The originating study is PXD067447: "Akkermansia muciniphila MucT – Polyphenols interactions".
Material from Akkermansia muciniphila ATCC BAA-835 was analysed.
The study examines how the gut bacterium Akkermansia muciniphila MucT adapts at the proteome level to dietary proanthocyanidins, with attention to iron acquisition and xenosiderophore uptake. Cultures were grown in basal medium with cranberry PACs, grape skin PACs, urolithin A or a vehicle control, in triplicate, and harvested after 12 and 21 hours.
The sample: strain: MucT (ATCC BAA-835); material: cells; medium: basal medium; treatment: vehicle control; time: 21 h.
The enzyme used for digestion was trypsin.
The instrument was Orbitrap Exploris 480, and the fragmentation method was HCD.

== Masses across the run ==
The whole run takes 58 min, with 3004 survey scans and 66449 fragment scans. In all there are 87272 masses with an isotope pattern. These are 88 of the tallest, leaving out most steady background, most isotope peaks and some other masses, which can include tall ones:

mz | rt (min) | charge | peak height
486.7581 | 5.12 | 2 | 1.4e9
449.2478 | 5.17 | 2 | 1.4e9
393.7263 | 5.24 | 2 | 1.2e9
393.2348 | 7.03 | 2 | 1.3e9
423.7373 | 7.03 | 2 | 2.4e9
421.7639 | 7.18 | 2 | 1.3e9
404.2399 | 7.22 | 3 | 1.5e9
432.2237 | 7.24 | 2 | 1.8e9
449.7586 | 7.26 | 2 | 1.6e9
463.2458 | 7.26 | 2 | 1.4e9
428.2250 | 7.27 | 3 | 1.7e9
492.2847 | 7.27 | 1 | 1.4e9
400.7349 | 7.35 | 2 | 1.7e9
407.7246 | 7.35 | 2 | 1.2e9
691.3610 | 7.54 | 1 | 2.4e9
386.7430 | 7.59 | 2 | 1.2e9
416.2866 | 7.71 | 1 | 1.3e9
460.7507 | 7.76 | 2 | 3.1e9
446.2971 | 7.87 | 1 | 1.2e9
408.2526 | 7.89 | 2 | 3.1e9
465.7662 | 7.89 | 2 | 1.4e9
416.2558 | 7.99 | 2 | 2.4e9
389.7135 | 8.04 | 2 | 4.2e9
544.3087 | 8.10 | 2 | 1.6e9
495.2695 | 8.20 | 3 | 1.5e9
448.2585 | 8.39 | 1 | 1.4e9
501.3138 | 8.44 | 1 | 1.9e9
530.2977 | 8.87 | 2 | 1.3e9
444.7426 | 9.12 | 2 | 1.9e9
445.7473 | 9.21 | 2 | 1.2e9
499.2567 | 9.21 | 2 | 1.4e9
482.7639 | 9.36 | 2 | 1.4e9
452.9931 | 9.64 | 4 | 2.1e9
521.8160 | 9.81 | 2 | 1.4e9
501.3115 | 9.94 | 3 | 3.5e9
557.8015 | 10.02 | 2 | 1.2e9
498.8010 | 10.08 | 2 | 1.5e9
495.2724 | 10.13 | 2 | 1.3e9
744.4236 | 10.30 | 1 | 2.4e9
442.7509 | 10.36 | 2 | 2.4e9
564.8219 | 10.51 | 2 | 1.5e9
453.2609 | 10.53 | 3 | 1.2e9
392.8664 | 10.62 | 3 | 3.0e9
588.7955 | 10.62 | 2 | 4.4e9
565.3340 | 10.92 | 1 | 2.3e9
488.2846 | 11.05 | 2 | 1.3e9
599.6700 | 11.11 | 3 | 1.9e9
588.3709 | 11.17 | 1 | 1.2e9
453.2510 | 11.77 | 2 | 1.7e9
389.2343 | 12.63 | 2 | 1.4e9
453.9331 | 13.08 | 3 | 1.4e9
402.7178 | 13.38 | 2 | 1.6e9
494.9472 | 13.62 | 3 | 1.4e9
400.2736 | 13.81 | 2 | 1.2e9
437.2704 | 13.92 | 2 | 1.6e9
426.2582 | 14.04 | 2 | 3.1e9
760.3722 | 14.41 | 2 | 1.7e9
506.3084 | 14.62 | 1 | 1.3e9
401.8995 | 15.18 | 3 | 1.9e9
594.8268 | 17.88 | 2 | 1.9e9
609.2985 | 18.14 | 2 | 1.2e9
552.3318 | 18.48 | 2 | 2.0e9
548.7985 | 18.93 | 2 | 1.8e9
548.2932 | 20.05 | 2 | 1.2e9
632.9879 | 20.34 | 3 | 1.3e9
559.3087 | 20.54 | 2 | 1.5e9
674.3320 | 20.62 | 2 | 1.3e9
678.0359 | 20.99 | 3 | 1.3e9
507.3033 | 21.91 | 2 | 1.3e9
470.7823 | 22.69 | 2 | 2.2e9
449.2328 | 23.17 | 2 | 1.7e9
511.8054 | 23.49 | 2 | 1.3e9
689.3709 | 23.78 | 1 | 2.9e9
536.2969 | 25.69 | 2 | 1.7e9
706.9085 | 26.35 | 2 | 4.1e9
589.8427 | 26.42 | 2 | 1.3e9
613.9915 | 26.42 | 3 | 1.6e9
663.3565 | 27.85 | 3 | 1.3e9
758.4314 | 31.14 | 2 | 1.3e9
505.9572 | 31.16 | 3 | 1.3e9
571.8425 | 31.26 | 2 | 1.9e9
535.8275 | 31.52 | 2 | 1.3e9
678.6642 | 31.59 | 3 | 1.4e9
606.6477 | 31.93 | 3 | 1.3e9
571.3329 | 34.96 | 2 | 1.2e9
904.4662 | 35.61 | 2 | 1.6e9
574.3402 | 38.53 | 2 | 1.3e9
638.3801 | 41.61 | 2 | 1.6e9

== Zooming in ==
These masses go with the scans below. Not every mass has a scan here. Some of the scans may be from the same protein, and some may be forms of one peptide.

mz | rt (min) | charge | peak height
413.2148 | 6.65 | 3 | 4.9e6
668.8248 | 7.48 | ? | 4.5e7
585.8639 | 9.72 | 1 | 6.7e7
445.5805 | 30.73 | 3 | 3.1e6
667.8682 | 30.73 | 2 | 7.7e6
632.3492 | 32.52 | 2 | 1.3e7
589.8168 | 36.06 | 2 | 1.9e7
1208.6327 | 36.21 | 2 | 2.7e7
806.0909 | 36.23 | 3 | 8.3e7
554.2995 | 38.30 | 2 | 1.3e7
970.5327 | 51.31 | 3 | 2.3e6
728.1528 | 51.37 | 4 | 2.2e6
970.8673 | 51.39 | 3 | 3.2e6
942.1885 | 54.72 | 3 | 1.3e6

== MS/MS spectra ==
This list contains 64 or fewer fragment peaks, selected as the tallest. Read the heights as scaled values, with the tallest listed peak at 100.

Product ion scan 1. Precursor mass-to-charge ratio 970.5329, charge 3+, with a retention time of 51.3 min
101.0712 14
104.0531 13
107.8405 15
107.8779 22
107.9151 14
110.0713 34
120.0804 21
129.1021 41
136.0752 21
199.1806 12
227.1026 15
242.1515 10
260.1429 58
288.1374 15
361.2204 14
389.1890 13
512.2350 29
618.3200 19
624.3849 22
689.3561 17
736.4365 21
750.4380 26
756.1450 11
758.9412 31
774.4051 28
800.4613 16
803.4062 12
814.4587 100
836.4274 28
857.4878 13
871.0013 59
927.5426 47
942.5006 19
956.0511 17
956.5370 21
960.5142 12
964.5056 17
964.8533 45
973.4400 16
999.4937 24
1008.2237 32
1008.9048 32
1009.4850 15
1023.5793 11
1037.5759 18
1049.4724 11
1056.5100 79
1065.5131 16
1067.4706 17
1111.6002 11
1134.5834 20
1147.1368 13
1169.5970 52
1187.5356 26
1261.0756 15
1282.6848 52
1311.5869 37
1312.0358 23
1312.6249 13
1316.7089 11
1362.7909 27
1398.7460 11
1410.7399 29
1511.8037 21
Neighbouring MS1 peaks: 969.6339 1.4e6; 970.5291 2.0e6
Peak labels: 101.0712 (immonium Q); 110.0713 (immonium H); 120.0804 (immonium F); 136.0752 (immonium Y); 242.1515 (int. QL); 361.2204 (y3); 618.3200 (y6); 624.3849 (b6); 689.3561 (y7); 750.4380 (b15^2); 774.4051 (y14^2); 814.4587 (b16^2); 836.4274 (y8); 871.0013 (b17^2); 927.5426 (b18^2); 956.0511 (b19^2); 964.8533 (precursor-NH3^3); 999.4937 (y9); 1037.5759 (b20^2); 1056.5100 (y10); 1169.5970 (y11); 1282.6848 (y12); 1362.7909 (b14); 1410.7399 (y13)
Candidates, best first:
1. RLPASVPVLGVCLGHQLLGYFAGAEVSR: 0.90

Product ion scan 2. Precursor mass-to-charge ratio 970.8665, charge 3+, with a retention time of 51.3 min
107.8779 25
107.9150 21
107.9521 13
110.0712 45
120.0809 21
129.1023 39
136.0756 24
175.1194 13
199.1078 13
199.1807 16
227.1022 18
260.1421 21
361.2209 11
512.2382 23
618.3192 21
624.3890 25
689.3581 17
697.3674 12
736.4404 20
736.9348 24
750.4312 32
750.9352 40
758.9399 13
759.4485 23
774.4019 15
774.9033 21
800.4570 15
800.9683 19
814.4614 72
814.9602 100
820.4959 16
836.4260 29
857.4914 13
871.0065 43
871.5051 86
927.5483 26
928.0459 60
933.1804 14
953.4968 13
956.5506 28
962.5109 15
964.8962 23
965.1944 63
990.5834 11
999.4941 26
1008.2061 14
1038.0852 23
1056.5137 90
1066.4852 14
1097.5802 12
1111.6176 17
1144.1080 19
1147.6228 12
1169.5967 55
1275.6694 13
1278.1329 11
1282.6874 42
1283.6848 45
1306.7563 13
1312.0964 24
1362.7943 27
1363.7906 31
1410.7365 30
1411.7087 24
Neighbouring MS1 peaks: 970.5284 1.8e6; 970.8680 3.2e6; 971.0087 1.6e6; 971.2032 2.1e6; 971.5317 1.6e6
Peak labels: 110.0712 (immonium H); 120.0809 (immonium F); 136.0756 (immonium Y); 175.1194 (y1); 361.2209 (y3); 618.3192 (y6); 624.3890 (b6); 689.3581 (y7); 697.3674 (y13-NH3^2); 750.4312 (b15^2); 750.9352 (b15^2+i); 774.4019 (y14^2); 774.9033 (y14^2+i); 814.4614 (b16^2); 814.9602 (b16^2+i); 820.4959 (b8); 836.4260 (y8); 871.0065 (b17^2); 871.5051 (b17^2+i); 927.5483 (b18^2); 928.0459 (b18^2+i); 999.4941 (y9); 1056.5137 (y10); 1169.5967 (y11); 1282.6874 (y12); 1283.6848 (y12+i); 1362.7943 (b14); 1363.7906 (b14+i); 1410.7365 (y13)
Candidates, best first:
1. RLPASVPVLGVCLGHQLLGYFAGAEVSR picked at isotope +1: 0.35
2. RLPASVPVLGVCLGHQ[Deamidated]LLGYFAGAEVSR: 0.25
3. anything else: 0.40
The 1 Da shift has two readings: isotope or deamidation.

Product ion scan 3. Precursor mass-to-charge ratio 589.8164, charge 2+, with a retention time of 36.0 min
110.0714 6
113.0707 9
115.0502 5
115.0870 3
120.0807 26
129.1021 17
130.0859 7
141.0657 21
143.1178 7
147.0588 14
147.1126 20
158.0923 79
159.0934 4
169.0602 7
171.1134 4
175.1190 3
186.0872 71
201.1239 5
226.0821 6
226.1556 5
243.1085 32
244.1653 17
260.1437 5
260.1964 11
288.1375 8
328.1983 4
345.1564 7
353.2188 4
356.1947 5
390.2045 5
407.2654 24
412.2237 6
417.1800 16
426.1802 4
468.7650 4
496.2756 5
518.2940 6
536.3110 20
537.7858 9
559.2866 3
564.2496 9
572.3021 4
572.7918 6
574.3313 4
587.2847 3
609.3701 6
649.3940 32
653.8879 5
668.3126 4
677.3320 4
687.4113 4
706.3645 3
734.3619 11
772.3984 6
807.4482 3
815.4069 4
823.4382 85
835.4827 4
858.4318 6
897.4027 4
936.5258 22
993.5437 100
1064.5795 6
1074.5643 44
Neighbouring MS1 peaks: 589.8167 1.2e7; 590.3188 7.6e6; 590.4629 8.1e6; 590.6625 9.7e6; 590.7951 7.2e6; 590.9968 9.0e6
Peak labels: 120.0807 (immonium F); 129.1021 (y1-H2O); 130.0859 (y1-NH3); 143.1178 (int. GL-CO); 147.1126 (y1); 158.0923 (a2); 169.0602 (b2-NH3); 171.1134 (int. GL); 186.0872 (b2); 226.0821 (b3-NH3); 243.1085 (b3); 260.1437 (int. LC[Propionamide]-CO); 260.1964 (y2); 288.1375 (int. LC[Propionamide]); 328.1983 (a4); 345.1564 (int. GLC[Propionamide]); 356.1947 (b4); 390.2045 (int. LEF); 407.2654 (y3); 412.2237 (y6^2); 417.1800 (int. C[Propionamide]LE); 468.7650 (y7^2); 518.2940 (y4-H2O); 536.3110 (y4); 564.2496 (int. C[Propionamide]LEF); 649.3940 (y5); 823.4382 (y6); 936.5258 (y7); 993.5437 (y8); 1064.5795 (y9)
Candidates, best first:
1. NAGLC[Propionamide]LEFLK: 0.90

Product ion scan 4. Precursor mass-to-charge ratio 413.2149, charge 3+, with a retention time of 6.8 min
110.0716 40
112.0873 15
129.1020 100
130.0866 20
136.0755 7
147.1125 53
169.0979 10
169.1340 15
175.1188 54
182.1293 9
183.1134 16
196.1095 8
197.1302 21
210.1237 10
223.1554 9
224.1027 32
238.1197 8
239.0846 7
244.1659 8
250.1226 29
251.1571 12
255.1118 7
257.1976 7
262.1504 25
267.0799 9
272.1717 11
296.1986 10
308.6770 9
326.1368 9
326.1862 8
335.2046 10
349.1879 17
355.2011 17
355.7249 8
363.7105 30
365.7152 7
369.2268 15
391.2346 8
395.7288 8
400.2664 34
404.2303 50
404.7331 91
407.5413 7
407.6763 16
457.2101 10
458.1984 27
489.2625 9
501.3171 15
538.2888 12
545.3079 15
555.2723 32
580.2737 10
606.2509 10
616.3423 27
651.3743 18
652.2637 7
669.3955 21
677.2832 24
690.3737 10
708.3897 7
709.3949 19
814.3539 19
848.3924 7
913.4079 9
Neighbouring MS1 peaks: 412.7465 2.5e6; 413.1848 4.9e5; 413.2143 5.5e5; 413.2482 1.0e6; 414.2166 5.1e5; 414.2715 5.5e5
Peak labels: 110.0716 (immonium H); 112.0873 (immonium R-NH3); 175.1188 (y1); 262.1504 (y2); 272.1717 (b5-H2O^2); 296.1986 (int. PVV); 407.5413 (precursor-NH3^3); 407.6763 (y7^2); 457.2101 (y8^2); 555.2723 (y10^2); 606.2509 (y5); 677.2832 (y6); 814.3539 (y7); 913.4079 (y8)
Candidates, best first:
1. KPVVHANDDSR: 0.99

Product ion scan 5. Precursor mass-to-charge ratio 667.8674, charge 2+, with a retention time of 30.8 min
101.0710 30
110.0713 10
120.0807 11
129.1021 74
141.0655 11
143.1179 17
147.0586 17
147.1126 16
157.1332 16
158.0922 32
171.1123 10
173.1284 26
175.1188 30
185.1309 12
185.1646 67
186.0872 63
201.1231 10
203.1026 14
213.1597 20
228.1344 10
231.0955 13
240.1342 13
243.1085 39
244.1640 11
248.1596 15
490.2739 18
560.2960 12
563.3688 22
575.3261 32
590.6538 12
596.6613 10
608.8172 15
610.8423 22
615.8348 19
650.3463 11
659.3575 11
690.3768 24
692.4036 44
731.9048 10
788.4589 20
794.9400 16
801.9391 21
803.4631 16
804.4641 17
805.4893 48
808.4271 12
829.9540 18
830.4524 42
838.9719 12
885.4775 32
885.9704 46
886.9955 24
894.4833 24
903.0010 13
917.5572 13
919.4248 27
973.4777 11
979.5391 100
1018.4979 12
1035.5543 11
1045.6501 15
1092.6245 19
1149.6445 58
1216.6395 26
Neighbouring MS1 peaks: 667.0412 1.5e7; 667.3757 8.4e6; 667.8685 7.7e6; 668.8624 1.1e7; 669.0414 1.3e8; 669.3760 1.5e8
Against scan 3, the neutral mass is about 156.10 Da heavier. Recurring here: scan 3's b2 and b3. Moved by the same mass, divided by the ion's charge: that scan's y3 to 563.3688 (y4 here), y4 to 692.4036 (y5 here), y5 to 805.4893 (y6 here), y6 to 979.5391 (y7 here), y6^2 to 490.2739 (y7^2 here).
Peak labels: 120.0807 (immonium F); 158.0922 (a2); 175.1188 (y1); 186.0872 (b2); 243.1085 (b3); 490.2739 (y7^2); 563.3688 (y4); 575.3261 (y9^2); 610.8423 (y10^2); 659.3575 (precursor-NH3^2); 692.4036 (y5); 788.4589 (y6-NH3); 805.4893 (y6); 919.4248 (b8); 979.5391 (y7); 1092.6245 (y8); 1149.6445 (y9)
Candidates, best first:
1. NAGLC[Propionamide]LEFLKR: 0.90

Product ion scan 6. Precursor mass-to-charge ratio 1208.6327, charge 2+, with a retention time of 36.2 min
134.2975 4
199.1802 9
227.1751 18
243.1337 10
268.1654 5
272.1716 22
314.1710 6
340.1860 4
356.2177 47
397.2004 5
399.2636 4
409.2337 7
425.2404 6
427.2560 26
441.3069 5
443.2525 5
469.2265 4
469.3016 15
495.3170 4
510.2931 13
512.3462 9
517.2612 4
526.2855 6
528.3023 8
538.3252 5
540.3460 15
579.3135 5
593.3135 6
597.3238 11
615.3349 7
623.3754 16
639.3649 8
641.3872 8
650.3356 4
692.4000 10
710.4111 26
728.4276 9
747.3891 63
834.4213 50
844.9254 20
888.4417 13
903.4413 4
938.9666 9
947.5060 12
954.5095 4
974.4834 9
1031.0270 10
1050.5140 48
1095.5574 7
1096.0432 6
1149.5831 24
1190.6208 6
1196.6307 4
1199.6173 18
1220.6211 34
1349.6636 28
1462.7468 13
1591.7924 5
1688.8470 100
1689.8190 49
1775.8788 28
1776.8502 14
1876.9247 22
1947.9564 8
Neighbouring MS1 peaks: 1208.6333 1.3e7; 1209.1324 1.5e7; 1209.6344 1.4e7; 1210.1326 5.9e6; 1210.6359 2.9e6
Peak labels: 199.1802 (a2); 227.1751 (b2); 243.1337 (int. LE); 272.1716 (y2); 314.1710 (int. ELA); 340.1860 (int. PEL); 356.2177 (b3); 409.2337 (y3); 427.2560 (int. LELA); 441.3069 (a4); 469.2265 (int. PELE); 469.3016 (b4); 593.3135 (y5); 623.3754 (b6-H2O); 641.3872 (b6); 650.3356 (y6); 710.4111 (b7-H2O); 747.3891 (y7); 834.4213 (y8); 844.9254 (y16^2); 888.4417 (y17^2); 938.9666 (y18^2); 947.5060 (y9); 954.5095 (b9); 974.4834 (y19^2); 1031.0270 (y20^2); 1050.5140 (y10); 1149.5831 (y11); 1196.6307 (b11); 1199.6173 (precursor-H2O^2); 1220.6211 (y12); 1349.6636 (y13); 1462.7468 (y14); 1591.7924 (y15); 1688.8470 (y16); 1775.8788 (y17); 1876.9247 (y18); 1947.9564 (y19)
Candidates, best first:
1. ILELATSPELEAVCISPGPSHPR: 0.99

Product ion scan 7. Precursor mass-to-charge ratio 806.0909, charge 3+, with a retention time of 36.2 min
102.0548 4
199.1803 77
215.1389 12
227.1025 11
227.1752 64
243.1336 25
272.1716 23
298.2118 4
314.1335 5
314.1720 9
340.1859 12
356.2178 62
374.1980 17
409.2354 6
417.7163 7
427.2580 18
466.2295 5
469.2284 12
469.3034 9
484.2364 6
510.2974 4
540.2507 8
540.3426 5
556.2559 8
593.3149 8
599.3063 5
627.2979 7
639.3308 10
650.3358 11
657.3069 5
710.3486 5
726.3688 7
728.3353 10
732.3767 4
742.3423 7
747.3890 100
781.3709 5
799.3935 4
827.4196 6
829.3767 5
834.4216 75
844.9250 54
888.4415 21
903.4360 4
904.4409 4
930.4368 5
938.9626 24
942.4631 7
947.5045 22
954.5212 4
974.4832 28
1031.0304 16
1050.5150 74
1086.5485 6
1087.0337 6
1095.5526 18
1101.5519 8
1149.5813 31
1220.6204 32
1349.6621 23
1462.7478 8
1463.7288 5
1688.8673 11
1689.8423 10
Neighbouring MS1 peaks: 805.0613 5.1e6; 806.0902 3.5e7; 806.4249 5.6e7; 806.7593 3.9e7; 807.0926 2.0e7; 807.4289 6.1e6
The same neutral mass as scan 6, at another charge and at about the same time. Recurring here: that scan's y12, y13, y14, y16^2, y17^2, y18^2, y19^2 and y20^2.
Peak labels: 102.0548 (immonium E); 199.1803 (a2); 215.1389 (int. LE-CO); 227.1025 (int. PE); 227.1752 (b2); 243.1336 (int. LE); 272.1716 (y2); 314.1335 (int. SPE); 314.1720 (int. ELA); 340.1859 (int. PEL); 356.2178 (b3); 374.1980 (y7^2); 417.7163 (y8^2); 427.2580 (int. LELA); 469.2284 (int. PELE); 469.3034 (b4); 540.3426 (b5); 593.3149 (y5); 639.3308 (int. PELEAV); 650.3358 (y6); 747.3890 (y7); 834.4216 (y8); 844.9250 (y16^2); 888.4415 (y17^2); 938.9626 (y18^2); 947.5045 (y9); 954.5212 (b9); 974.4832 (y19^2); 1031.0304 (y20^2); 1050.5150 (y10); 1086.5485 (y21-H2O^2); 1087.0337 (y21-NH3^2); 1095.5526 (y21^2); 1149.5813 (y11); 1220.6204 (y12); 1349.6621 (y13); 1462.7478 (y14)
Candidates, best first:
1. ILELATSPELEAVCISPGPSHPR: 0.99

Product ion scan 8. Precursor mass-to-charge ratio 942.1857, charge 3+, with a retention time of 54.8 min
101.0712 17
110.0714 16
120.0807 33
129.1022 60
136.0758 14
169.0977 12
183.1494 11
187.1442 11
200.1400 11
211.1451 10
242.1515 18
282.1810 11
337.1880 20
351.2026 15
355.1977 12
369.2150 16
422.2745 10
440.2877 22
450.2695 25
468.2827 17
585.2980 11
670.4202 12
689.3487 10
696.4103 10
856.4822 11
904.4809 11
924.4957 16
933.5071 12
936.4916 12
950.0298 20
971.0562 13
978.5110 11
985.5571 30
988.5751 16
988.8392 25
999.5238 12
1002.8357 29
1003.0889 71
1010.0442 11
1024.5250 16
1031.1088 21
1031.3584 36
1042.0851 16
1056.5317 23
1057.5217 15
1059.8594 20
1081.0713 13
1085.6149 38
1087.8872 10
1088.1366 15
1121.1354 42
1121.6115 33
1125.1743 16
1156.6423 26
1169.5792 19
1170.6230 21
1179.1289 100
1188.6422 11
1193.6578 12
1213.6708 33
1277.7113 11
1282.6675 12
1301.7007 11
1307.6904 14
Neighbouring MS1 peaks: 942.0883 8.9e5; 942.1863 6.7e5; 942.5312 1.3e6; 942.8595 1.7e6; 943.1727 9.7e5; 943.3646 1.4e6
Peak labels: 101.0712 (immonium Q); 110.0714 (immonium H); 120.0807 (immonium F); 136.0758 (immonium Y); 183.1494 (a2); 211.1451 (b2); 282.1810 (b3); 351.2026 (b4-H2O); 355.1977 (int. PASV); 369.2150 (b4); 440.2877 (a5); 450.2695 (b5-H2O); 468.2827 (b5); 585.2980 (y11^2); 689.3487 (y7); 904.4809 (y26^3); 936.4916 (precursor-NH3^3); 1024.5250 (y19^2); 1056.5317 (y10); 1081.0713 (y20^2); 1121.6115 (y21-H2O^2); 1169.5792 (y11); 1170.6230 (y22-NH3^2); 1179.1289 (y22^2); 1277.7113 (b13); 1282.6675 (y12); 1307.6904 (y25^2)
Candidates, best first:
1. LPASVPVLGVC[Propionamide]LGHQLLGYFAGAEVSR: 0.35
2. anything else: 0.65

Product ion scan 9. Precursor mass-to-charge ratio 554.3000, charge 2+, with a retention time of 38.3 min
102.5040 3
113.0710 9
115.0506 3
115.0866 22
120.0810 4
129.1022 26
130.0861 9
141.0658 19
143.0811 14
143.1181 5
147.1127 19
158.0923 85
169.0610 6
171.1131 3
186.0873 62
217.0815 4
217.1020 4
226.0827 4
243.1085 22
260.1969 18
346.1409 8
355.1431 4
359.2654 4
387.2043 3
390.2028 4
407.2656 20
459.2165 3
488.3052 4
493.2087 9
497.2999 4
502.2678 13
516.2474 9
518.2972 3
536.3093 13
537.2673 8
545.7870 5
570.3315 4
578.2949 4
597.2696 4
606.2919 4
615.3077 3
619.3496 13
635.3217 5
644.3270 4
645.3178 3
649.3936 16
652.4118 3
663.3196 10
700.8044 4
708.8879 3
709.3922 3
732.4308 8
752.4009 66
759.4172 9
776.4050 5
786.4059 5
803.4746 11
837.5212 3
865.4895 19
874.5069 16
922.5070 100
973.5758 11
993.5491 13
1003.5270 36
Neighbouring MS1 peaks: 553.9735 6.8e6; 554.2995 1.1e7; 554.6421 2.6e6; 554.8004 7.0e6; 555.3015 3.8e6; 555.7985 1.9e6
Against scan 3, the neutral mass is about 71.03 Da lighter. Recurring here: that scan's b2, b3, y1, y2, y3, y4 and y5. Moved by the same mass: scan 3's y6 to 752.4009, y7 to 865.4895, y8 to 922.5070, y9 to 993.5491.
Peak labels: 120.0810 (immonium F); 129.1022 (y1-H2O); 130.0861 (y1-NH3); 143.1181 (int. GL-CO); 147.1127 (y1); 158.0923 (a2); 169.0610 (b2-NH3); 171.1131 (int. GL); 186.0873 (b2); 217.1020 (int. LC); 226.0827 (b3-NH3); 243.1085 (b3); 260.1969 (y2); 346.1409 (int. CLE); 387.2043 (int. GLCL); 390.2028 (int. LEF); 407.2656 (y3); 493.2087 (int. CLEF); 518.2972 (y4-H2O); 536.3093 (y4); 545.7870 (precursor-NH3^2); 649.3936 (y5); 752.4009 (y6); 865.4895 (y7); 922.5070 (y8); 993.5491 (y9)
Candidates, best first:
1. NAGLCLEFLK: 0.99
Probably co-isolated: AATDEAKVAALMEVLK, 3+, precursor 553.97. Ions: 143.0811 (b2); 359.2654 (y3); 488.3052 (y4); 619.3496 (y5); 732.4308 (y6); 803.4746 (y7); 874.5069 (y8); 973.5758 (y9)

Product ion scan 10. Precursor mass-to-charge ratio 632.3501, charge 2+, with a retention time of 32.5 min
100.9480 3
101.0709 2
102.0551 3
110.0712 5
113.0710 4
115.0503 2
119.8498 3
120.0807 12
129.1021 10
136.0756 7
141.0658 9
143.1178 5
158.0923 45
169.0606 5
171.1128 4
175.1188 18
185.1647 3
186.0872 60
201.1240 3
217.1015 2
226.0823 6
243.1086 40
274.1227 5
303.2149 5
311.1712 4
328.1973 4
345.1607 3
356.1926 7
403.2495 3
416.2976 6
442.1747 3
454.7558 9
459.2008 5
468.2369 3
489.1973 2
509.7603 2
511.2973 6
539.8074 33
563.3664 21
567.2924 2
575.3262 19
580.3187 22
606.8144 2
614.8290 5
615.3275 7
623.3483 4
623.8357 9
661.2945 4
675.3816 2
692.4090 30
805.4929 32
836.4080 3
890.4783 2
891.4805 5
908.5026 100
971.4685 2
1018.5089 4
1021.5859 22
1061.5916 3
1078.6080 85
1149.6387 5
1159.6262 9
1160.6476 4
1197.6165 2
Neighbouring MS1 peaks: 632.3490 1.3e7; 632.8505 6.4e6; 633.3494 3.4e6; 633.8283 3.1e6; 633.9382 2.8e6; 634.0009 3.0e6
Compared with scan 5, the neutral mass is about 71.03 Da lighter. Recurring here: scan 5's b2, b3, y1, y4, y5 and y6. Moved by the same mass, divided by the ion's charge: that scan's y7 to 908.5026, y7^2 to 454.7558, y8 to 1021.5859, y9 to 1078.6080, y9^2 to 539.8074.
Peak labels: 102.0551 (immonium E); 120.0807 (immonium F); 143.1178 (int. GL-CO); 158.0923 (a2); 169.0606 (b2-NH3); 171.1128 (int. GL); 175.1188 (y1); 186.0872 (b2); 217.1015 (int. LC); 226.0823 (b3-NH3); 243.1086 (b3); 274.1227 (int. GLC); 303.2149 (y2); 328.1973 (a4); 345.1607 (int. AGLC); 356.1926 (b4); 403.2495 (y6^2); 416.2976 (y3); 442.1747 (b5-NH3); 454.7558 (y7^2); 459.2008 (b5); 511.2973 (y8^2); 539.8074 (y9^2); 563.3664 (y4); 575.3262 (y10^2); 623.3483 (precursor-H2O^2); 623.8357 (precursor-NH3^2); 675.3816 (y5-NH3); 692.4090 (y5); 805.4929 (y6); 891.4805 (y7-NH3); 908.5026 (y7); 1021.5859 (y8); 1078.6080 (y9); 1149.6387 (y10)
Candidates, best first:
1. NAGLCLEFLKR: 0.99

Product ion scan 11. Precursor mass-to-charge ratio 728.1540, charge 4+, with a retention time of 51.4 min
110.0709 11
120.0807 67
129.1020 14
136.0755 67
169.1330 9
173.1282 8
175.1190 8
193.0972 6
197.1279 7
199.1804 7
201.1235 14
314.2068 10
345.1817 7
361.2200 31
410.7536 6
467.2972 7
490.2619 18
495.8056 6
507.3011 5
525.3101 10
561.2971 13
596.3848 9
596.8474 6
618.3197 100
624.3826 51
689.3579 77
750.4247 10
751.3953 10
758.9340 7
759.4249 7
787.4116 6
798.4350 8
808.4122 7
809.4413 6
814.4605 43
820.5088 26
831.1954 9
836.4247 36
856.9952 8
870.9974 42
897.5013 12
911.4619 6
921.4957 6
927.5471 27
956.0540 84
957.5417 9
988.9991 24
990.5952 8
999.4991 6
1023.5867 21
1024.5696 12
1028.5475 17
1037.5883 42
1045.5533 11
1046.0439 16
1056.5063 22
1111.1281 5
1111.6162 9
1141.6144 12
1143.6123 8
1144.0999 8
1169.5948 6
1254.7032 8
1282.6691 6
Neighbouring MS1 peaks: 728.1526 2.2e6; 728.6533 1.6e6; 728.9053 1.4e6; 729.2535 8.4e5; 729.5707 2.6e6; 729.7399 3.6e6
The same neutral mass as scan 1, in a different charge state and at about the same time. Shared peaks include that scan's y3, y6, y7, y8, y9, y10, y11 and y12.
Peak labels: 110.0709 (immonium H); 120.0807 (immonium F); 136.0755 (immonium Y); 169.1330 (int. VP-CO); 175.1190 (y1); 197.1279 (int. VP); 345.1817 (y7^2); 361.2200 (y3); 410.7536 (b8^2); 467.2972 (b9^2); 490.2619 (y4); 495.8056 (b10^2); 507.3011 (b5-H2O); 525.3101 (b5); 561.2971 (y5); 596.3848 (a6); 596.8474 (b12^2); 618.3197 (y6); 624.3826 (b6); 689.3579 (y7); 750.4247 (b15^2); 814.4605 (b16^2); 820.5088 (b8); 836.4247 (y8); 870.9974 (b17^2); 927.5471 (b18^2); 956.0540 (b19^2); 988.9991 (y19^2); 990.5952 (b10); 999.4991 (y9); 1037.5883 (b20^2); 1045.5533 (y20^2); 1056.5063 (y10); 1111.1281 (b21^2); 1143.6123 (y22^2); 1169.5948 (y11); 1282.6691 (y12)
Candidates, best first:
1. RLPASVPVLGVCLGHQLLGYFAGAEVSR: 0.99

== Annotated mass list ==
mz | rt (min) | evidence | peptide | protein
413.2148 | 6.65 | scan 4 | KPVVHANDDSR | trpD
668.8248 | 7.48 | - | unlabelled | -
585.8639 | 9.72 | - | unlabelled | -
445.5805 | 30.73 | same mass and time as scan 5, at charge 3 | NAGLC[Propionamide]LEFLKR | trpD
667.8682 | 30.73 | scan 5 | NAGLC[Propionamide]LEFLKR | trpD
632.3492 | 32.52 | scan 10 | NAGLCLEFLKR | trpD
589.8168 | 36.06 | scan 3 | NAGLC[Propionamide]LEFLK | trpD
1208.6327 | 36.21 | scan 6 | ILELATSPELEAVCISPGPSHPR | trpD
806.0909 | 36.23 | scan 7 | ILELATSPELEAVCISPGPSHPR | trpD
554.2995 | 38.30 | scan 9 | NAGLCLEFLK | trpD
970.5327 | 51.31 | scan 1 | RLPASVPVLGVCLGHQLLGYFAGAEVSR | trpD
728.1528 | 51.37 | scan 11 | RLPASVPVLGVCLGHQLLGYFAGAEVSR | trpD
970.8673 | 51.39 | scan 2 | RLPASVPVLGVCLGHQLLGYFAGAEVSR picked at isotope +1 (only a guess) | trpD, if the peptide is right
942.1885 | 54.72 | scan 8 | LPASVPVLGVC[Propionamide]LGHQLLGYFAGAEVSR (only a guess) | trpD, if the peptide is right

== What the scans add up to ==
- Scans 1, 3, 4, 5, 6, 7, 9, 10 and 11: 5 peptides of Anthranilate phosphoribosyltransferase (trpD, B2ULG6). These scans cover residues 25-96 of its 530 residues. Scans 2 and 8 may belong here too.